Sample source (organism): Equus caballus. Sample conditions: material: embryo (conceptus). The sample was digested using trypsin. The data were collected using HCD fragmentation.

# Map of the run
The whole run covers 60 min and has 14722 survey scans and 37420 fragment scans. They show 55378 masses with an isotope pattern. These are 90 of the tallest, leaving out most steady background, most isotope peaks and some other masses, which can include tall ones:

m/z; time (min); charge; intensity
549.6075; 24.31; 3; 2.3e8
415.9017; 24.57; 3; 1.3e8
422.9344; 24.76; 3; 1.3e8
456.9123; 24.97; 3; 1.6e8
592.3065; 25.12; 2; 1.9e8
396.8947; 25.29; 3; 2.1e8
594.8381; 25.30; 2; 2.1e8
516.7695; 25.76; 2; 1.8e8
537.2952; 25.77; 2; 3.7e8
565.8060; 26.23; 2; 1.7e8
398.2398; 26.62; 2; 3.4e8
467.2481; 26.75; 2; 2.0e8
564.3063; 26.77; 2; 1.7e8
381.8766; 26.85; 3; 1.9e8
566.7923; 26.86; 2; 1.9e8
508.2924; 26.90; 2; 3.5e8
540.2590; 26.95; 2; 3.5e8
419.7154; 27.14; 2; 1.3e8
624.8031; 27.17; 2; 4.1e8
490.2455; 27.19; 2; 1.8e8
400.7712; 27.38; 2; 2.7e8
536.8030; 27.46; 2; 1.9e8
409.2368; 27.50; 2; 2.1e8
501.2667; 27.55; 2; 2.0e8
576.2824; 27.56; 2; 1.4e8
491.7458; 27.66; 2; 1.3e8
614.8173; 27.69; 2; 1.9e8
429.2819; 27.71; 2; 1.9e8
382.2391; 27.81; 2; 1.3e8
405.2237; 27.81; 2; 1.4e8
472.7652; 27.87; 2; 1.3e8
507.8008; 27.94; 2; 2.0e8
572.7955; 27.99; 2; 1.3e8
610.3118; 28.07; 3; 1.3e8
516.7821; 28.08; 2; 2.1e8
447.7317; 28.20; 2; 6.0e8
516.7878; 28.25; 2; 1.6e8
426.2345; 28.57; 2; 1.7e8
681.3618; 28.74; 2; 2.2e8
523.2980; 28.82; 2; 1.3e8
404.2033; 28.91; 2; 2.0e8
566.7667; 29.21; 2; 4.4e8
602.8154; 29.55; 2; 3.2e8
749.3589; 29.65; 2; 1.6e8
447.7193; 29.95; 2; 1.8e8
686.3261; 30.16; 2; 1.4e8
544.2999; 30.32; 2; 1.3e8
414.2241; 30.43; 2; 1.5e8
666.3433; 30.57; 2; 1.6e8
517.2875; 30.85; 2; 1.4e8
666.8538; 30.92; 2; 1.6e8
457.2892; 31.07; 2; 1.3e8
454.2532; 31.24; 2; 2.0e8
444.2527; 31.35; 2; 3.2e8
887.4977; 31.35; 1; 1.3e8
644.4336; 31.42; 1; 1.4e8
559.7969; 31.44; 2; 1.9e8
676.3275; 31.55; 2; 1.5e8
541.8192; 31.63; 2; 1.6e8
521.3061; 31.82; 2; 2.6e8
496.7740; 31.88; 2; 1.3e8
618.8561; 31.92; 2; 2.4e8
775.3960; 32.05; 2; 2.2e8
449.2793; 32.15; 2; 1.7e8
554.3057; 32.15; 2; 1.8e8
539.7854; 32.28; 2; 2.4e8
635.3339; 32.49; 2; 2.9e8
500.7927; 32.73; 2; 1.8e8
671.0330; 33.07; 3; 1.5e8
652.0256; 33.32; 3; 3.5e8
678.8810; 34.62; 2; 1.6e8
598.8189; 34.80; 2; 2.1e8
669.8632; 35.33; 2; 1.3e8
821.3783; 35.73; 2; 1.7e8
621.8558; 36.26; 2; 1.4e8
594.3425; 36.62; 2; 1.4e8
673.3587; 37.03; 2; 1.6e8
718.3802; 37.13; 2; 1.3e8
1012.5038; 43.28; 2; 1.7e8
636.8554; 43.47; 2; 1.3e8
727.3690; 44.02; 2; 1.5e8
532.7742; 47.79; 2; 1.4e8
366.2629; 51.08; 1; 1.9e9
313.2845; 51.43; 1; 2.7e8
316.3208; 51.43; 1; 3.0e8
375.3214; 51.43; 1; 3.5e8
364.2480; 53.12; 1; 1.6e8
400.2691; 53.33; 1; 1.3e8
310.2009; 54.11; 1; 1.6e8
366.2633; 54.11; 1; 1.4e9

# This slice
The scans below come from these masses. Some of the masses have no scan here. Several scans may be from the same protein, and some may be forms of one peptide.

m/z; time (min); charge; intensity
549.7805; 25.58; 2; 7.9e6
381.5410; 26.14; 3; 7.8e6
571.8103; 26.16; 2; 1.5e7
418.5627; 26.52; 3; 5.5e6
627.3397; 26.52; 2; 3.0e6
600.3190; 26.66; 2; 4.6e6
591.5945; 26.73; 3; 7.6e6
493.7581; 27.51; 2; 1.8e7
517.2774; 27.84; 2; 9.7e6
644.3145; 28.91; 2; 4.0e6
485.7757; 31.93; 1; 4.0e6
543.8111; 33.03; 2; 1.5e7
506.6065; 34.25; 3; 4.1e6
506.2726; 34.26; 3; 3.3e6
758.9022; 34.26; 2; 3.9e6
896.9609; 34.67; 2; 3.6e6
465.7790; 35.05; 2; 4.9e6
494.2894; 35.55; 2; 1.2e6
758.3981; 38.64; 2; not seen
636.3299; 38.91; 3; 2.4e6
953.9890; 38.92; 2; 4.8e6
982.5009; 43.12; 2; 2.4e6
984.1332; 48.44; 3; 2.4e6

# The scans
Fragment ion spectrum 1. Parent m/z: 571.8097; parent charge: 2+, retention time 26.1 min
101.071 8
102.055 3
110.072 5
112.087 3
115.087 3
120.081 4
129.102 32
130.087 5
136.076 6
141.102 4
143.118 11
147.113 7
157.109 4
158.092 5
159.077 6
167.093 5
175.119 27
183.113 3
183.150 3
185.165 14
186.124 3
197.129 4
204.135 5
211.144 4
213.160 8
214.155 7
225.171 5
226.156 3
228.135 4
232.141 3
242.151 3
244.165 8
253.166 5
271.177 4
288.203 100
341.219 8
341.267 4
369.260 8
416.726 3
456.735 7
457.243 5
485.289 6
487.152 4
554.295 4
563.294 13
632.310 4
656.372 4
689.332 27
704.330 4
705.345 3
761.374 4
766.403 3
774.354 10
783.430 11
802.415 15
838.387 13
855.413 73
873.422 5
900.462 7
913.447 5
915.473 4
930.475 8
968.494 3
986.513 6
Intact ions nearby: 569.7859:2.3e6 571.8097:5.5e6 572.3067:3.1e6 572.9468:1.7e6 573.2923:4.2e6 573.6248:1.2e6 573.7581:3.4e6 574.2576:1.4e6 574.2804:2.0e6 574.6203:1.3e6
Candidate sequences:
#1 RLVPNC[+57.0215]DIR - 99%
Marked peaks:
- imm. R-NH3, 112.087
- y1-H2O+, 157.109
- y1-NH3+, 158.092
- y1+, 175.119
- int. VP, 197.129
- b2-NH3+, 253.166
- y2-NH3+, 271.177
- y2+, 288.203
- a3+, 341.267
- b3+, 369.260
- p-NH3++, 563.294
- y6+, 774.354
- b7-NH3+, 838.387
- b7+, 855.413
- y7+, 873.422
- b8+, 968.494
- y8+, 986.513
Probably mixed in: IVQIGGSNAQR/2 at m/z 571.82, with b2+ 213.160, b3+ 341.219, y6+ 632.310, y7+ 689.332, y8+ 802.415, y9+ 930.475

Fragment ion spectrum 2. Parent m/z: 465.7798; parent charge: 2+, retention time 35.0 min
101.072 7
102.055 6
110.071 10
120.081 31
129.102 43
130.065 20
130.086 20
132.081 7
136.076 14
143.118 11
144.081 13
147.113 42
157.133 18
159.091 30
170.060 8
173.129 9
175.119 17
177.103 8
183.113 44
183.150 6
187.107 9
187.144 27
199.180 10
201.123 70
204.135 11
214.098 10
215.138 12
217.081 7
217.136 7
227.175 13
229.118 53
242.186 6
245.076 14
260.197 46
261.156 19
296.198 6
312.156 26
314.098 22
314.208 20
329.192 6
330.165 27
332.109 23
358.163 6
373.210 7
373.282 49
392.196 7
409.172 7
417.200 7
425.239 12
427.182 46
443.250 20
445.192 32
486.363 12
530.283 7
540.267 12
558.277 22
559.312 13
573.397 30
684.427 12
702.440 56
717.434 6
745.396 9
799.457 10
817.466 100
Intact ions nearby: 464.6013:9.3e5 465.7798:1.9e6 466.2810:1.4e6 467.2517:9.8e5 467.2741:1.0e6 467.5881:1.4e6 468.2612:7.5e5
Candidate sequences:
#1 LDESILLK - 99%
Marked peaks:
- imm. E, 102.055
- y1-H2O+, 129.102
- y1-NH3+, 130.086
- y1+, 147.113
- int. IL-CO, 199.180
- a2+, 201.123
- int. ES, 217.081
- int. IL, 227.175
- b2+, 229.118
- y2-H2O+, 242.186
- int. DE, 245.076
- y2+, 260.197
- int. SIL-H2O, 296.198
- int. DES-H2O, 314.098
- int. SIL, 314.208
- a3+, 330.165
- int. DES, 332.109
- b3+, 358.163
- y3+, 373.282
- a4+, 417.200
- b4-H2O+, 427.182
- int. ESIL, 443.250
- b4+, 445.192
- y4+, 486.363
- a5+, 530.283
- b5-H2O+, 540.267
- b5+, 558.277
- y5+, 573.397
- y6-H2O+, 684.427
- y6+, 702.440
- y7-H2O+, 799.457
- y7+, 817.466

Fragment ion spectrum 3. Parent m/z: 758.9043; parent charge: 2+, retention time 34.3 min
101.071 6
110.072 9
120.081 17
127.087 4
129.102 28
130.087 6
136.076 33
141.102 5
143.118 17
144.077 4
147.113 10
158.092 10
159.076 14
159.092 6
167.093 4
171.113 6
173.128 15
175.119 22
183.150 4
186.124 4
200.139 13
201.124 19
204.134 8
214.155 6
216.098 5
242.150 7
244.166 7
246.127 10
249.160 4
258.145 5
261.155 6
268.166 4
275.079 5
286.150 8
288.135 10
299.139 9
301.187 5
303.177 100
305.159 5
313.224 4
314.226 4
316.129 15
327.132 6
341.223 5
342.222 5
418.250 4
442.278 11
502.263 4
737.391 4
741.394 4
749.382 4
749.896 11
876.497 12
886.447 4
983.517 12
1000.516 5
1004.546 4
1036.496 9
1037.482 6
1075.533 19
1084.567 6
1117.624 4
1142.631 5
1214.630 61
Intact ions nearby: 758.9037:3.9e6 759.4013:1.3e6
Candidate sequences:
#1 ATIRPWGAFVDQR - 90%
Marked peaks:
- imm. Q, 101.071
- imm. F, 120.081
- y1-NH3+, 158.092
- imm. W, 159.092
- y1+, 175.119
- b3-H2O+, 268.166
- y2-NH3+, 286.150
- y2+, 303.177
- b4+, 442.278
- p-H2O++, 749.896
- b9-NH3+, 983.517
- y9+, 1075.533
- b11+, 1214.630

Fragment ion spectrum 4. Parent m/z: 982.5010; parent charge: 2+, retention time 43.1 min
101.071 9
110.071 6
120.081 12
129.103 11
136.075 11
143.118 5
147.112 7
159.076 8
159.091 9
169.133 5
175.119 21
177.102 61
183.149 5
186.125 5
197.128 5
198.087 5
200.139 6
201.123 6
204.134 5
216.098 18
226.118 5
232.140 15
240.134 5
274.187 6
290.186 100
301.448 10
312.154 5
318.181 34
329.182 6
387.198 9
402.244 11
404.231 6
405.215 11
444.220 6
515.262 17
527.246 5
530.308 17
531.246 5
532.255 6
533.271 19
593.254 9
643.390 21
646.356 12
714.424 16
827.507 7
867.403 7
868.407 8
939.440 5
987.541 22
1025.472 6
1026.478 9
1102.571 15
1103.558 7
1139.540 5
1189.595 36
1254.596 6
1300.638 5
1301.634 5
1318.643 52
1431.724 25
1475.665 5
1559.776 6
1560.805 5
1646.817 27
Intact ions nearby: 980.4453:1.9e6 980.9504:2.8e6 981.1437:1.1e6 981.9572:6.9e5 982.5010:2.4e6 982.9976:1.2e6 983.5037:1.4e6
Candidate sequences:
#1 [+57.0215]-FLSQIESDC[+57.0215]LALQQVR - 65%
Marked peaks:
- imm. Q, 101.071
- imm. F, 120.081
- y1+, 175.119
- a1+, 177.102
- int. SQ-H2O, 198.087
- int. LS, 201.123
- int. SQ, 216.098
- y2+, 274.187
- a2+, 290.186
- b2+, 318.181
- int. LSQ, 329.182
- b3-H2O+, 387.198
- y3+, 402.244
- b3+, 405.215
- b4-H2O+, 515.262
- y4+, 530.308
- b4+, 533.271
- y5+, 643.390
- b5+, 646.356
- y6+, 714.424
- y7+, 827.507
- y8+, 987.541
- y9+, 1102.571
- y10+, 1189.595
- y11-H2O+, 1300.638
- y11-H2O+ isotope, 1301.634
- y11+, 1318.643
- y12+, 1431.724
- y13+, 1559.776
- y14+, 1646.817

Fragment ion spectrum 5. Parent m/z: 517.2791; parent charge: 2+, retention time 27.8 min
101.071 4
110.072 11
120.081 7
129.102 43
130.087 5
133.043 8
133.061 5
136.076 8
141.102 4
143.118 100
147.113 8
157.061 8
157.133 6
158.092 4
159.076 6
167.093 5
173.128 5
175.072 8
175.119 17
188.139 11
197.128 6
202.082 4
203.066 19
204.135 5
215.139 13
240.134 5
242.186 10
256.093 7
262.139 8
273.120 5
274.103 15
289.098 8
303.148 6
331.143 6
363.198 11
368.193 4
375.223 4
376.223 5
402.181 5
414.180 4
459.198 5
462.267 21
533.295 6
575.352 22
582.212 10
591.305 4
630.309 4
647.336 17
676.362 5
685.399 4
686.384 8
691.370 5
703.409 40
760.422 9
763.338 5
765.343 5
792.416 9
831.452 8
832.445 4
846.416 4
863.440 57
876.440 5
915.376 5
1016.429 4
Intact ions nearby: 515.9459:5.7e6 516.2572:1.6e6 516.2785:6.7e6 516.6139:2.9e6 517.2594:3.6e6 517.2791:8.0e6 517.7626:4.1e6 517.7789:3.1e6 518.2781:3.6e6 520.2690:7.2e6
Candidate sequences:
#1 [+57.0215]-IC[+57.0215]QIVSTR - 85%
Marked peaks:
- imm. Q, 101.071
- imm. C(cam), 133.043
- a1+, 143.118
- y1-NH3+, 158.092
- y1+, 175.119
- int. C[+57.0215]Q, 289.098
- a2+, 303.148
- b2+, 331.143
- y3+, 363.198
- int. C[+57.0215]QI, 402.181
- b3+, 459.198
- y4+, 462.267
- y5+, 575.352
- y6-H2O+, 685.399
- y6-NH3+, 686.384
- y6+, 703.409
- y7-NH3+, 846.416
- y7+, 863.440

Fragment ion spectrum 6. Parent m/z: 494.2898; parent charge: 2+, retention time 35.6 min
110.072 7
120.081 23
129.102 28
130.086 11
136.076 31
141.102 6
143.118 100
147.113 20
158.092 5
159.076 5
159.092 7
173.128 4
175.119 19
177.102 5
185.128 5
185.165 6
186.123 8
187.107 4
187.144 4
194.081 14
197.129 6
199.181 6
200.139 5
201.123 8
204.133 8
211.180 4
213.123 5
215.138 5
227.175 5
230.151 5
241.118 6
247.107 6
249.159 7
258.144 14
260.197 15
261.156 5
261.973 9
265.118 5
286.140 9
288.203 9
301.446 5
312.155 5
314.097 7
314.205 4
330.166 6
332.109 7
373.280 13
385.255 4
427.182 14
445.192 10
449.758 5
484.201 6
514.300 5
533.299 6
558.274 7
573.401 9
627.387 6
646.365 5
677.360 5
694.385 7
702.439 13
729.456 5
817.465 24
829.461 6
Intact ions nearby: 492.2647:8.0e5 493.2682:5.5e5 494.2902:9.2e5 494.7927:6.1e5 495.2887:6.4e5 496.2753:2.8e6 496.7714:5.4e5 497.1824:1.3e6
Compared with scan 2, the neutral mass is about 57.02 Da heavier. The peaks in common include that scan's y1+, y2+, y3+, y5+, y6+ and y7+. Moved by the same mass: scan 2's b2+ to 286.140.
Candidate sequences:
#1 [+57.0215]-LDESILLK - 85%
Marked peaks:
- y1-H2O+, 129.102
- y1-NH3+, 130.086
- a1+, 143.118
- y1+, 147.113
- a2+, 258.144
- y2+, 260.197
- b2+, 286.140
- int. ESI-H2O, 312.155
- int. DES-H2O, 314.097
- int. SIL, 314.205
- int. ESI, 330.166
- int. DES, 332.109
- y3+, 373.280
- int. DESI, 445.192
- b4-H2O+, 484.201
- y5+, 573.401
- y6+, 702.439
- y7+, 817.465

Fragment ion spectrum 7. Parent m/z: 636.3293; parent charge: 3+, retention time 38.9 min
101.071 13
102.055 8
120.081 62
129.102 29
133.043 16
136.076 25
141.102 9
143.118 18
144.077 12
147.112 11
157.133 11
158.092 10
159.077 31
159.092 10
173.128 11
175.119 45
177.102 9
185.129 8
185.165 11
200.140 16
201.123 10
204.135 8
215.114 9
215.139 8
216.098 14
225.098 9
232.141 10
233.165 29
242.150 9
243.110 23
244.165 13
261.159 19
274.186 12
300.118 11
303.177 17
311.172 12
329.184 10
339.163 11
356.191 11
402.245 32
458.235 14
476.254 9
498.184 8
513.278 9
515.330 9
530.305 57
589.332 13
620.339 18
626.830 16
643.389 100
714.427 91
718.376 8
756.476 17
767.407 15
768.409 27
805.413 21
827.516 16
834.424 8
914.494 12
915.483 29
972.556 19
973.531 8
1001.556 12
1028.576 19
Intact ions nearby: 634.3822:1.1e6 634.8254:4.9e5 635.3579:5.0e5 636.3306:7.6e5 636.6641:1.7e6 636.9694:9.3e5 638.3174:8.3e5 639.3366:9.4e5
Candidate sequences:
#1 FLSQIESDC[+57.0215]LALQQVR - 99%
Marked peaks:
- imm. Q, 101.071
- imm. E, 102.055
- imm. F, 120.081
- imm. C(cam), 133.043
- int. LA-CO, 157.133
- y1-NH3+, 158.092
- int. LS-CO, 173.128
- y1+, 175.119
- int. LA, 185.129
- int. LS, 201.123
- int. SQ, 216.098
- a2+, 233.165
- int. QI, 242.150
- b2+, 261.159
- y2+, 274.186
- int. LSQ-H2O, 311.172
- int. LSQ, 329.184
- int. QQV, 356.191
- y3+, 402.245
- b4-H2O+, 458.235
- b4+, 476.254
- y4-NH3+, 513.278
- y4+, 530.305
- b5+, 589.332
- y5+, 643.389
- y6+, 714.427
- b6+, 718.376
- b7+, 805.413
- y7+, 827.516

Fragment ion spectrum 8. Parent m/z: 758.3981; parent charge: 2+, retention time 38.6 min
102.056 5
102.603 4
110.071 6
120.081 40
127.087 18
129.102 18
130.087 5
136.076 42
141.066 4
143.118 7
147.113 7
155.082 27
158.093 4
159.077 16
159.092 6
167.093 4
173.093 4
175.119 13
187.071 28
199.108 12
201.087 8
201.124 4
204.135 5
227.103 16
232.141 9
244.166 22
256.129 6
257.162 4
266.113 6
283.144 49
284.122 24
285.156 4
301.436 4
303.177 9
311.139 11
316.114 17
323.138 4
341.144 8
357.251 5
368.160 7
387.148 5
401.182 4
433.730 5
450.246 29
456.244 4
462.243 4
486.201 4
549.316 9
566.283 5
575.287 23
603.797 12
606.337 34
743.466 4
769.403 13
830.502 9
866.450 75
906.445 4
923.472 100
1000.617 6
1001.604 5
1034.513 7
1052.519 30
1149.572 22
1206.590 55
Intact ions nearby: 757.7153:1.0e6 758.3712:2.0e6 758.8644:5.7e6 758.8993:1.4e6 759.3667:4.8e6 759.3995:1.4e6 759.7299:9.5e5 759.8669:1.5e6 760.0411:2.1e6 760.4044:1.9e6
Candidate sequences:
#1 DAEAEGLSATTLLPK - 90%
Marked peaks:
- imm. E, 102.056
- y1-H2O+, 129.102
- y1-NH3+, 130.087
- y1+, 147.113
- a2+, 159.077
- b2+, 187.071
- y2+, 244.166
- b3+, 316.114
- y3+, 357.251
- b4+, 387.148
- y7+, 743.466
- y8+, 830.502
Probably mixed in: FYGPEGPYGVFAGR/2 at m/z 758.87, with y1+ 175.119, y2+ 232.141, y3+ 303.177, b2+ 311.139, b3+ 368.160, y4+ 450.246, y5+ 549.316, y6+ 606.337, y7+ 769.403, y8+ 866.450, y9+ 923.472, y10+ 1052.519, y11+ 1149.572, y12+ 1206.590

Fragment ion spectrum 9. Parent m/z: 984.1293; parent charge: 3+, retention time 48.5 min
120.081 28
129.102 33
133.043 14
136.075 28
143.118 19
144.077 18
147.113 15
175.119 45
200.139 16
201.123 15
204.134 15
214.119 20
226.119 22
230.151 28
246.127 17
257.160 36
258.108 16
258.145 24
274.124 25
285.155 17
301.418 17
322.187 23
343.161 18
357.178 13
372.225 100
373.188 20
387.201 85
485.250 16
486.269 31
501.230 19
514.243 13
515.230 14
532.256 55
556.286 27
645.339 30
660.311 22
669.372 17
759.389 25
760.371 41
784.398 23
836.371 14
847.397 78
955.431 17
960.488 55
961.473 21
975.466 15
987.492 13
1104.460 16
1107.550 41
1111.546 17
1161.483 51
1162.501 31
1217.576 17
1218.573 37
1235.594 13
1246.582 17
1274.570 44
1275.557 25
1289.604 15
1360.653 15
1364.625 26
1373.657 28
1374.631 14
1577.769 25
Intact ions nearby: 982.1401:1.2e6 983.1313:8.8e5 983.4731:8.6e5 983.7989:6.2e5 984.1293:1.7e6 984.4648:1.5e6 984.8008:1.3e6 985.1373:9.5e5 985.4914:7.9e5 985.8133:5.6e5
Candidate sequences:
#1 AIHYALDC[+57.0215]C[+57.0215]GIVGGVEQFISDIC[+57.0215]PQK - 90%
Marked peaks:
- imm. F, 120.081
- y1-H2O+, 129.102
- imm. C(cam), 133.043
- imm. Y, 136.075
- y1+, 147.113
- int. IS, 201.123
- int. VGG, 214.119
- int. PQ, 226.119
- int. IC[+57.0215]-CO, 246.127
- y2-H2O+, 257.160
- int. EQ, 258.108
- y2-NH3+, 258.145
- int. IC[+57.0215], 274.124
- b3+, 322.187
- int. GGVE, 343.161
- int. VEQ, 357.178
- y3+, 372.225
- b4+, 485.250
- y4-H2O+, 514.243
- y4-NH3+, 515.230
- y4+, 532.256
- b5+, 556.286
- y5+, 645.339
- b6+, 669.372
- y6+, 760.371
- b7+, 784.398
- y7+, 847.397
- y8+, 960.488
- b9+, 1104.460
- y9+, 1107.550
- b10+, 1161.483
- y10-NH3+, 1218.573
- y10+, 1235.594
- b11+, 1274.570
- y24-H2O++, 1374.631
- y14+, 1577.769

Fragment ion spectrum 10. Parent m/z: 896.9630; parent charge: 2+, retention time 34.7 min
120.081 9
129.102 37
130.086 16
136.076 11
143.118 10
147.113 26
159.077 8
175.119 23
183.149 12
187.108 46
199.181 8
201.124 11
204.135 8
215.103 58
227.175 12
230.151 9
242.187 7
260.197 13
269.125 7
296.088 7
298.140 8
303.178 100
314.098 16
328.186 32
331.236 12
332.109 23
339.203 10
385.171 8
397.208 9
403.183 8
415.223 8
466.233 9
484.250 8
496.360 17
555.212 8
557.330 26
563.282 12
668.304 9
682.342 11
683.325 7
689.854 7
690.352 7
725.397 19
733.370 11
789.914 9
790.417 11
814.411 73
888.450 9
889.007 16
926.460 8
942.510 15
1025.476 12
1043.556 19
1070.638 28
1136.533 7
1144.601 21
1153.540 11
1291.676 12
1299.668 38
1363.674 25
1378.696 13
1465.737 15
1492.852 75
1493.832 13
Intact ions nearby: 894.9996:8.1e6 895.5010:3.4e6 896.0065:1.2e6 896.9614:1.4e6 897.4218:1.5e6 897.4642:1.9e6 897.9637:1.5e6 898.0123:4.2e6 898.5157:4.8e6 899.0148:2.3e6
Candidate sequences:
#1 DVLSSFTTKPC[+57.0215]PEAIK - 99%
Marked peaks:
- imm. F, 120.081
- y1-H2O+, 129.102
- y1-NH3+, 130.086
- y1+, 147.113
- a2+, 187.108
- int. LS, 201.124
- b2+, 215.103
- int. TK, 230.151
- y2-H2O+, 242.187
- y2+, 260.197
- int. PEA, 298.140
- b3+, 328.186
- y3+, 331.236
- b4-H2O+, 397.208
- b4+, 415.223
- y5+, 557.330
- int. PC[+57.0215]PEAI, 668.304
- y12++, 689.854
- y12++ isotope, 690.352
- y13++, 733.370
- y14++, 789.914
- y14++ isotope, 790.417
- y7+, 814.411
- p-NH3++, 888.450
- y8+, 942.510
- y9+, 1043.556
- y10+, 1144.601
- y11+, 1291.676
- y12+, 1378.696
- y13+, 1465.737

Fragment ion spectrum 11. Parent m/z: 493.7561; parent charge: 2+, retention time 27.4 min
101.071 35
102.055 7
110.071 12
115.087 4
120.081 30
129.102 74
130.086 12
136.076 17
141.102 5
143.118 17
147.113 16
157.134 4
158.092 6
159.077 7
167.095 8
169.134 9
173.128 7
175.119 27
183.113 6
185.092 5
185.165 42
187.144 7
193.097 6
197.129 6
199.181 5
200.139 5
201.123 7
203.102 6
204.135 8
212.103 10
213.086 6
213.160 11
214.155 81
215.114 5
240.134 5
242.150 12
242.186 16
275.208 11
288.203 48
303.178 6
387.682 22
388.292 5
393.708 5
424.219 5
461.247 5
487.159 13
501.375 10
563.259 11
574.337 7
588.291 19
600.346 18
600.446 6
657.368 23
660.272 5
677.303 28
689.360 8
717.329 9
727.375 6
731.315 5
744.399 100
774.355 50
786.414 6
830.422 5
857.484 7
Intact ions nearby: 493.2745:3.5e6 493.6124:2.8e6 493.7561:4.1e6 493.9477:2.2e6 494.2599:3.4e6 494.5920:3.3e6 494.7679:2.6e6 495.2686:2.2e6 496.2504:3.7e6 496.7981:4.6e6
Relative to scan 1, this peptide measures about 156.11 Da lighter. Recurring here: scan 1's y1+, y2+ and y6+. Moved by the same mass: that scan's b3+ to 213.160 (b2+ here).
Candidate sequences:
#1 LVPNC[+57.0215]DIR - 85%
Marked peaks:
- y1-NH3+, 158.092
- y1+, 175.119
- a2+, 185.165
- b2+, 213.160
- y2+, 288.203
- y6++, 387.682
- int. PNC[+57.0215]D, 487.159
- y4+, 563.259
- y5-NH3+, 660.272
- y5+, 677.303
- y6+, 774.355

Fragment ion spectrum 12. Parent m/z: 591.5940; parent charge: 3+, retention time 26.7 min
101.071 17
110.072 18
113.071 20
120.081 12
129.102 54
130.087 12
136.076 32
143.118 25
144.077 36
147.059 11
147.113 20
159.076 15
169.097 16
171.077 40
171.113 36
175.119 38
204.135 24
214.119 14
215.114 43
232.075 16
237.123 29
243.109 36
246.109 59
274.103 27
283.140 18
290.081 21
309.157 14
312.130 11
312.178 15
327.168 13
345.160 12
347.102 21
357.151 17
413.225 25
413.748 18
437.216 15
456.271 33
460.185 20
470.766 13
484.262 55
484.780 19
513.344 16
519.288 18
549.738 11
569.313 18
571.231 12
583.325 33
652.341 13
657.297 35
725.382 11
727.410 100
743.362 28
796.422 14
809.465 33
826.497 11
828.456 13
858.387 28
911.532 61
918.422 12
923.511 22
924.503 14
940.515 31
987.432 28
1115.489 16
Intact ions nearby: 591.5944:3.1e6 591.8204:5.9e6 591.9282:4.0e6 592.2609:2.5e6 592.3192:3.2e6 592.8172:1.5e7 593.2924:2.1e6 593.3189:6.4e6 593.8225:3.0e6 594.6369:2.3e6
Candidate sequences:
#1 [+43.0058]-LGMDPTQEDC[+57.0215]VATHR - 85%
Marked peaks:
- imm. Q, 101.071
- imm. H, 110.072
- a1+, 129.102
- y1+, 175.119
- b2+, 214.119
- int. PTQ-H2O, 309.157
- y2+, 312.178
- int. PTQ, 327.168
- b3+, 345.160
- y3+, 413.225
- b4+, 460.185
- y4+, 484.262
- y9-NH3++, 549.738
- int. PTQED, 571.231
- y5+, 583.325
- y11++, 657.297
- y6+, 743.362
- y7+, 858.387
- y8+, 987.432
- y9+, 1115.489

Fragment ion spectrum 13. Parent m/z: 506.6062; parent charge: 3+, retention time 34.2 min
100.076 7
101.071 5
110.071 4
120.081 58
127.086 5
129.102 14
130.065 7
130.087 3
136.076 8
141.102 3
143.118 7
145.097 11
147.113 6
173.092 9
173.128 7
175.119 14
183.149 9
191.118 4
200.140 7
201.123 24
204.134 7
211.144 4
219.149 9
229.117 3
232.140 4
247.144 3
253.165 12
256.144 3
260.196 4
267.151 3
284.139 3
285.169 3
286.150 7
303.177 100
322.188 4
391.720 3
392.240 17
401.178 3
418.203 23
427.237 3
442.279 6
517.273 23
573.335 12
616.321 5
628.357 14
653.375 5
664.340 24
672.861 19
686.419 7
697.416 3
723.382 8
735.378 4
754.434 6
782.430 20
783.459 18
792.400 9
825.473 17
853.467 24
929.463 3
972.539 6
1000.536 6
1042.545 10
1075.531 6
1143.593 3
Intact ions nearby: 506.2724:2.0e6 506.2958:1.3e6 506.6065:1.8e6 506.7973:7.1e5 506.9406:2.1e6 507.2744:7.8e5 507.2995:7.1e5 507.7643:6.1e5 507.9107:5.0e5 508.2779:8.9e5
Candidate sequences:
#1 ATIRPWGAFVDQR selected as M+1 - 99%
Marked peaks:
- imm. Q, 101.071
- imm. F, 120.081
- a2+, 145.097
- b2+, 173.092
- y1+, 175.119
- int. FV-CO, 219.149
- int. FV, 247.144
- int. PW-CO, 256.144
- int. PW, 284.139
- y2-H2O+, 285.169
- y2-NH3+, 286.150
- y2+, 303.177
- b7++, 391.720
- y3-NH3+, 401.178
- y3+, 418.203
- b8++, 427.237
- b4+, 442.279
- y4+, 517.273
- y10++, 616.321
- y5+, 664.340
- y11++, 672.861
- y12++, 723.382
- y6+, 735.378
- a7+, 754.434
- b7+, 782.430
- y7+, 792.400
- a8+, 825.473
- b8+, 853.467
- a9+, 972.539
- b9+, 1000.536
- y9+, 1075.531

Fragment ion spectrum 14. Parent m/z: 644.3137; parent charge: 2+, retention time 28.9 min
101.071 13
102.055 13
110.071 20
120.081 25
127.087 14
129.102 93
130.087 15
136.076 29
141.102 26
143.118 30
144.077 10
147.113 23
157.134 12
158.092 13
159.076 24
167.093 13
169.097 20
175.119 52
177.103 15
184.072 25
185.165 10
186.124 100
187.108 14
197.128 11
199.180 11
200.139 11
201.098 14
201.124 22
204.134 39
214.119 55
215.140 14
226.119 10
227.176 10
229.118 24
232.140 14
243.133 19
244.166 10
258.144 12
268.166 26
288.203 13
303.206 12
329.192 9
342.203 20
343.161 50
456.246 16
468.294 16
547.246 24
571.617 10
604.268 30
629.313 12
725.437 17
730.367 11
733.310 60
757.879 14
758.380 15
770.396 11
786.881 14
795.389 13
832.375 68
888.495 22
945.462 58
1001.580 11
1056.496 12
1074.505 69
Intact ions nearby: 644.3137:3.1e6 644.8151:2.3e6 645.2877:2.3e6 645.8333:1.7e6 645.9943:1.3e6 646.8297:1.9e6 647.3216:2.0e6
Candidate sequences:
#1 NVELVEGEE[+57.0215]GR - 35%
#2 NVELVEGE[+57.0215]EGR - 35%
The fragments leave the site open.
Marked peaks (first sequence):
- imm. E, 102.055
- y1-NH3+, 158.092
- y1+, 175.119
- a2+, 186.124
- int. VE-CO, 201.124
- b2+, 214.119
- int. EL-CO, 215.140
- int. VE, 229.118
- y2+, 232.140
- int. EL, 243.133
- int. VEL, 342.203
- b3+, 343.161
- b4+, 456.246
- y4+, 547.246
- y5+, 604.268
- y6+, 733.310
- y7+, 832.375
- y8+, 945.462
- y9+, 1074.505

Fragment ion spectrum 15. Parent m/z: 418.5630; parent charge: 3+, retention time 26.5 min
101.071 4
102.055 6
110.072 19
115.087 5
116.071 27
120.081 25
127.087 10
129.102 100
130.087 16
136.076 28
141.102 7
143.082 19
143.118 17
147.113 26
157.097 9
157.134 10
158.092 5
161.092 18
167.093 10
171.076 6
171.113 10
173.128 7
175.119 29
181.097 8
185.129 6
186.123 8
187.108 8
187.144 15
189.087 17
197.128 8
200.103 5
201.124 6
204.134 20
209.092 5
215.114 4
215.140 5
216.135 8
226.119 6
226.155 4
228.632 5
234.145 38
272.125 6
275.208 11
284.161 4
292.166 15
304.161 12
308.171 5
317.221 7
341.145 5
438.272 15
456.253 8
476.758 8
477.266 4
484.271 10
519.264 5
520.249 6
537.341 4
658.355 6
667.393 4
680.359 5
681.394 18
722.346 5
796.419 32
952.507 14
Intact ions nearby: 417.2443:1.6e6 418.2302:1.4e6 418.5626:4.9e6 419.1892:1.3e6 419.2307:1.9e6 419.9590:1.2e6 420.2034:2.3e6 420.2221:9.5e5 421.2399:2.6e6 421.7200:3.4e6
Candidate sequences:
#1 STIGVDGSVYKK - 99%
Marked peaks:
- y1-H2O+, 129.102
- y1-NH3+, 130.087
- imm. Y, 136.076
- y1+, 147.113
- a2+, 161.092
- b2-H2O+, 171.076
- b2+, 189.087
- int. GVD, 272.125
- y2+, 275.208
- b3-H2O+, 284.161
- y3+, 438.272
- y9++, 476.758
- y4+, 537.341
- y6+, 681.394
- y7+, 796.419
- y9+, 952.507

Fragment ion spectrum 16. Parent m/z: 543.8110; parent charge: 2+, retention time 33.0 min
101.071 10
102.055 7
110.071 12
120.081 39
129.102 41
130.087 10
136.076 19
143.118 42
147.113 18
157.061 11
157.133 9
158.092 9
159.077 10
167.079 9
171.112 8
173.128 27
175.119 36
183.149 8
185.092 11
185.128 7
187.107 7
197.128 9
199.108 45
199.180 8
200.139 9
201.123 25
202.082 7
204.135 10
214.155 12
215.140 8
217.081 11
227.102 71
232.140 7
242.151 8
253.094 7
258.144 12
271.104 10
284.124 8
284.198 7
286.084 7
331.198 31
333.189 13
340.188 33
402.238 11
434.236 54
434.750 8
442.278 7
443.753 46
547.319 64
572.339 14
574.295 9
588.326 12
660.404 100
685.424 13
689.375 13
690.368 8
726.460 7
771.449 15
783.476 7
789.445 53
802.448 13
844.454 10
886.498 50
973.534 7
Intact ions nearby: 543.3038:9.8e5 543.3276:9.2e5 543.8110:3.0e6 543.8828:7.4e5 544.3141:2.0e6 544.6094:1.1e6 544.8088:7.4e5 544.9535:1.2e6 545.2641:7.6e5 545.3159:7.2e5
Candidate sequences:
#1 LSPELLTTGR - 99%
Marked peaks:
- imm. E, 102.055
- y1-NH3+, 158.092
- int. TG, 159.077
- int. SP-H2O, 167.079
- a2+, 173.128
- y1+, 175.119
- int. SP, 185.092
- int. LT-H2O, 197.128
- int. PE-CO, 199.108
- b2+, 201.123
- int. LT, 215.140
- int. PE, 227.102
- y2+, 232.140
- y3+, 333.189
- int. PEL, 340.188
- y4+, 434.236
- y8-H2O++, 434.750
- y8++, 443.753
- y5+, 547.319
- y6+, 660.404
- y7+, 789.445
- y8+, 886.498
- y9+, 973.534

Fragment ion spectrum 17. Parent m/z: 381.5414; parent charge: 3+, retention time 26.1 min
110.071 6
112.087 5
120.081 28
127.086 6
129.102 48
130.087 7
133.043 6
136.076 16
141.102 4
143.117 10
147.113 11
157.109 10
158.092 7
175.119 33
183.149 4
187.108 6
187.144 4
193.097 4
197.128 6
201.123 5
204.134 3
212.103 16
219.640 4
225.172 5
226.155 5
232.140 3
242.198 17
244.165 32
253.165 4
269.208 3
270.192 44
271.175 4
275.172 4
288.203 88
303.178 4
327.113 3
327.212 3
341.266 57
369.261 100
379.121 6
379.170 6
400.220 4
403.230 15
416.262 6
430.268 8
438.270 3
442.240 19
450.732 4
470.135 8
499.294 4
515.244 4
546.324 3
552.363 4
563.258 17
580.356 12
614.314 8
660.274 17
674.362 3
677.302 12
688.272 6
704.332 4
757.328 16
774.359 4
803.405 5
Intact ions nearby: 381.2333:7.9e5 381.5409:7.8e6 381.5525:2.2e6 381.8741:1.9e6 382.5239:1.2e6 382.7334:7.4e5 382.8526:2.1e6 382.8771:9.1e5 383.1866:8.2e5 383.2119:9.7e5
Same neutral mass as scan 1, at another charge and at about the same time. Shared peaks include that scan's b3+, y1+, y2+ and y6+.
Candidate sequences:
#1 RLVPNC[+57.0215]DIR - 99%
Marked peaks:
- imm. R-NH3, 112.087
- b2-NH3++, 127.086
- imm. C(cam), 133.043
- y1-H2O+, 157.109
- y1-NH3+, 158.092
- y1+, 175.119
- int. VP, 197.128
- int. PN, 212.103
- a2+, 242.198
- b2-NH3+, 253.165
- b2+, 270.192
- y2-NH3+, 271.175
- y2+, 288.203
- a3+, 341.266
- b3+, 369.261
- y6-NH3++, 379.170
- y3+, 403.230
- a5+, 552.363
- y4+, 563.258
- b5+, 580.356
- y5-NH3+, 660.274
- y5+, 677.302
- y6-NH3+, 757.328
- y6+, 774.359

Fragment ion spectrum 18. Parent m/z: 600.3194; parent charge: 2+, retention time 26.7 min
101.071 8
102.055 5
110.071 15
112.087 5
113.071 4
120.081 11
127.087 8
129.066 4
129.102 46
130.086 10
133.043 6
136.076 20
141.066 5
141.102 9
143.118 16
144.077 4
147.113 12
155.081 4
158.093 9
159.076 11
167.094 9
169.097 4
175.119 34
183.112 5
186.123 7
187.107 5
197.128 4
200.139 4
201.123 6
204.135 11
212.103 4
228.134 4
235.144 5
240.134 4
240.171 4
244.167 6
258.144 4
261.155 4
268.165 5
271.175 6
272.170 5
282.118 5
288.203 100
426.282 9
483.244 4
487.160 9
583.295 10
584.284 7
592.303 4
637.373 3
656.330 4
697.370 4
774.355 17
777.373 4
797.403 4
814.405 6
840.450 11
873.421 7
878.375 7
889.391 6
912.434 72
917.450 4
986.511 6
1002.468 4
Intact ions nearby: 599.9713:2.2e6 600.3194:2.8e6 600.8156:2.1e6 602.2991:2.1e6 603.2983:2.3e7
Relative to scan 1, this peptide measures about 57.02 Da heavier. Shared peaks include that scan's y1+, y2+, y6+, y7+ and y8+. Shifted by that mass: that scan's b3+ to 426.282, b7+ to 912.434.
Candidate sequences:
#1 [+57.0215]-RLVPNC[+57.0215]DIR - 80%
Marked peaks:
- imm. R-NH3, 112.087
- imm. C(cam), 133.043
- y1-NH3+, 158.093
- y1+, 175.119
- int. VP, 197.128
- int. PN, 212.103
- y2-NH3+, 271.175
- y2+, 288.203
- b3+, 426.282
- int. PNC[+57.0215]D, 487.160
- b5+, 637.373
- y6+, 774.355
- b6+, 797.403
- y7+, 873.421
- b7+, 912.434
- y8+, 986.511

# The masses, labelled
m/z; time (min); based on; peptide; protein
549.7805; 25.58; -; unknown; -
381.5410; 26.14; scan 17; RLVPNC[+57.0215]DIR; HK2
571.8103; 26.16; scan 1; RLVPNC[+57.0215]DIR; HK2
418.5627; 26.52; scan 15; STIGVDGSVYKK; HK2
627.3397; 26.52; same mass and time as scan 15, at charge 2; STIGVDGSVYKK; HK2
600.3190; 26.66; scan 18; [+57.0215]-RLVPNC[+57.0215]DIR (uncertain); HK2, if the peptide is right
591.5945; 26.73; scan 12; [+43.0058]-LGMDPTQEDC[+57.0215]VATHR; HK2
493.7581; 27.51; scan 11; LVPNC[+57.0215]DIR; HK2
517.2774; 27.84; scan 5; [+57.0215]-IC[+57.0215]QIVSTR; HK2
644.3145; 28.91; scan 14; NVELVEGEE[+57.0215]GR (only a guess); HK2, if the peptide is right
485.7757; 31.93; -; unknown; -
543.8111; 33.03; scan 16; LSPELLTTGR; HK2
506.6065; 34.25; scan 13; ATIRPWGAFVDQR selected as M+1; RABAC1
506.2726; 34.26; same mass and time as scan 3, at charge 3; ATIRPWGAFVDQR; RABAC1
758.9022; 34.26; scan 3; ATIRPWGAFVDQR; RABAC1
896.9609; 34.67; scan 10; DVLSSFTTKPC[+57.0215]PEAIK; CD9
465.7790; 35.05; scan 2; LDESILLK; HK2
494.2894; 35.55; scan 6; [+57.0215]-LDESILLK; HK2
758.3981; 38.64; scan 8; DAEAEGLSATTLLPK; RABAC1
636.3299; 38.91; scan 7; FLSQIESDC[+57.0215]LALQQVR; HK2
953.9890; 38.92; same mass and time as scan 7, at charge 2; FLSQIESDC[+57.0215]LALQQVR; HK2
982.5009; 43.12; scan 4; [+57.0215]-FLSQIESDC[+57.0215]LALQQVR (uncertain); HK2, if the peptide is right
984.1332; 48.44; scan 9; AIHYALDC[+57.0215]C[+57.0215]GIVGGVEQFISDIC[+57.0215]PQK; CD9

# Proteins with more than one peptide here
- Scans 1, 2, 5, 6, 7, 11, 12, 15, 16 and 17: 8 peptides of Hexokinase-2 (HK2, A2PYL6). These scans cover residues 324-333, 359-381, 408-419, 433-441, 611-618 and 786-801 of its 917 residues. Scans 4, 14 and 18 may belong here too.
- Scans 3, 8 and 13: 2 peptides of PRA1 family protein (RABAC1, F7AD44). These scans cover residues 68-82 and 98-110 of its 243 residues.
- Scans 9 and 10: 2 peptides of Tetraspanin (CD9, A0A9L0S9I6). These scans cover residues 185-226 of its 268 residues.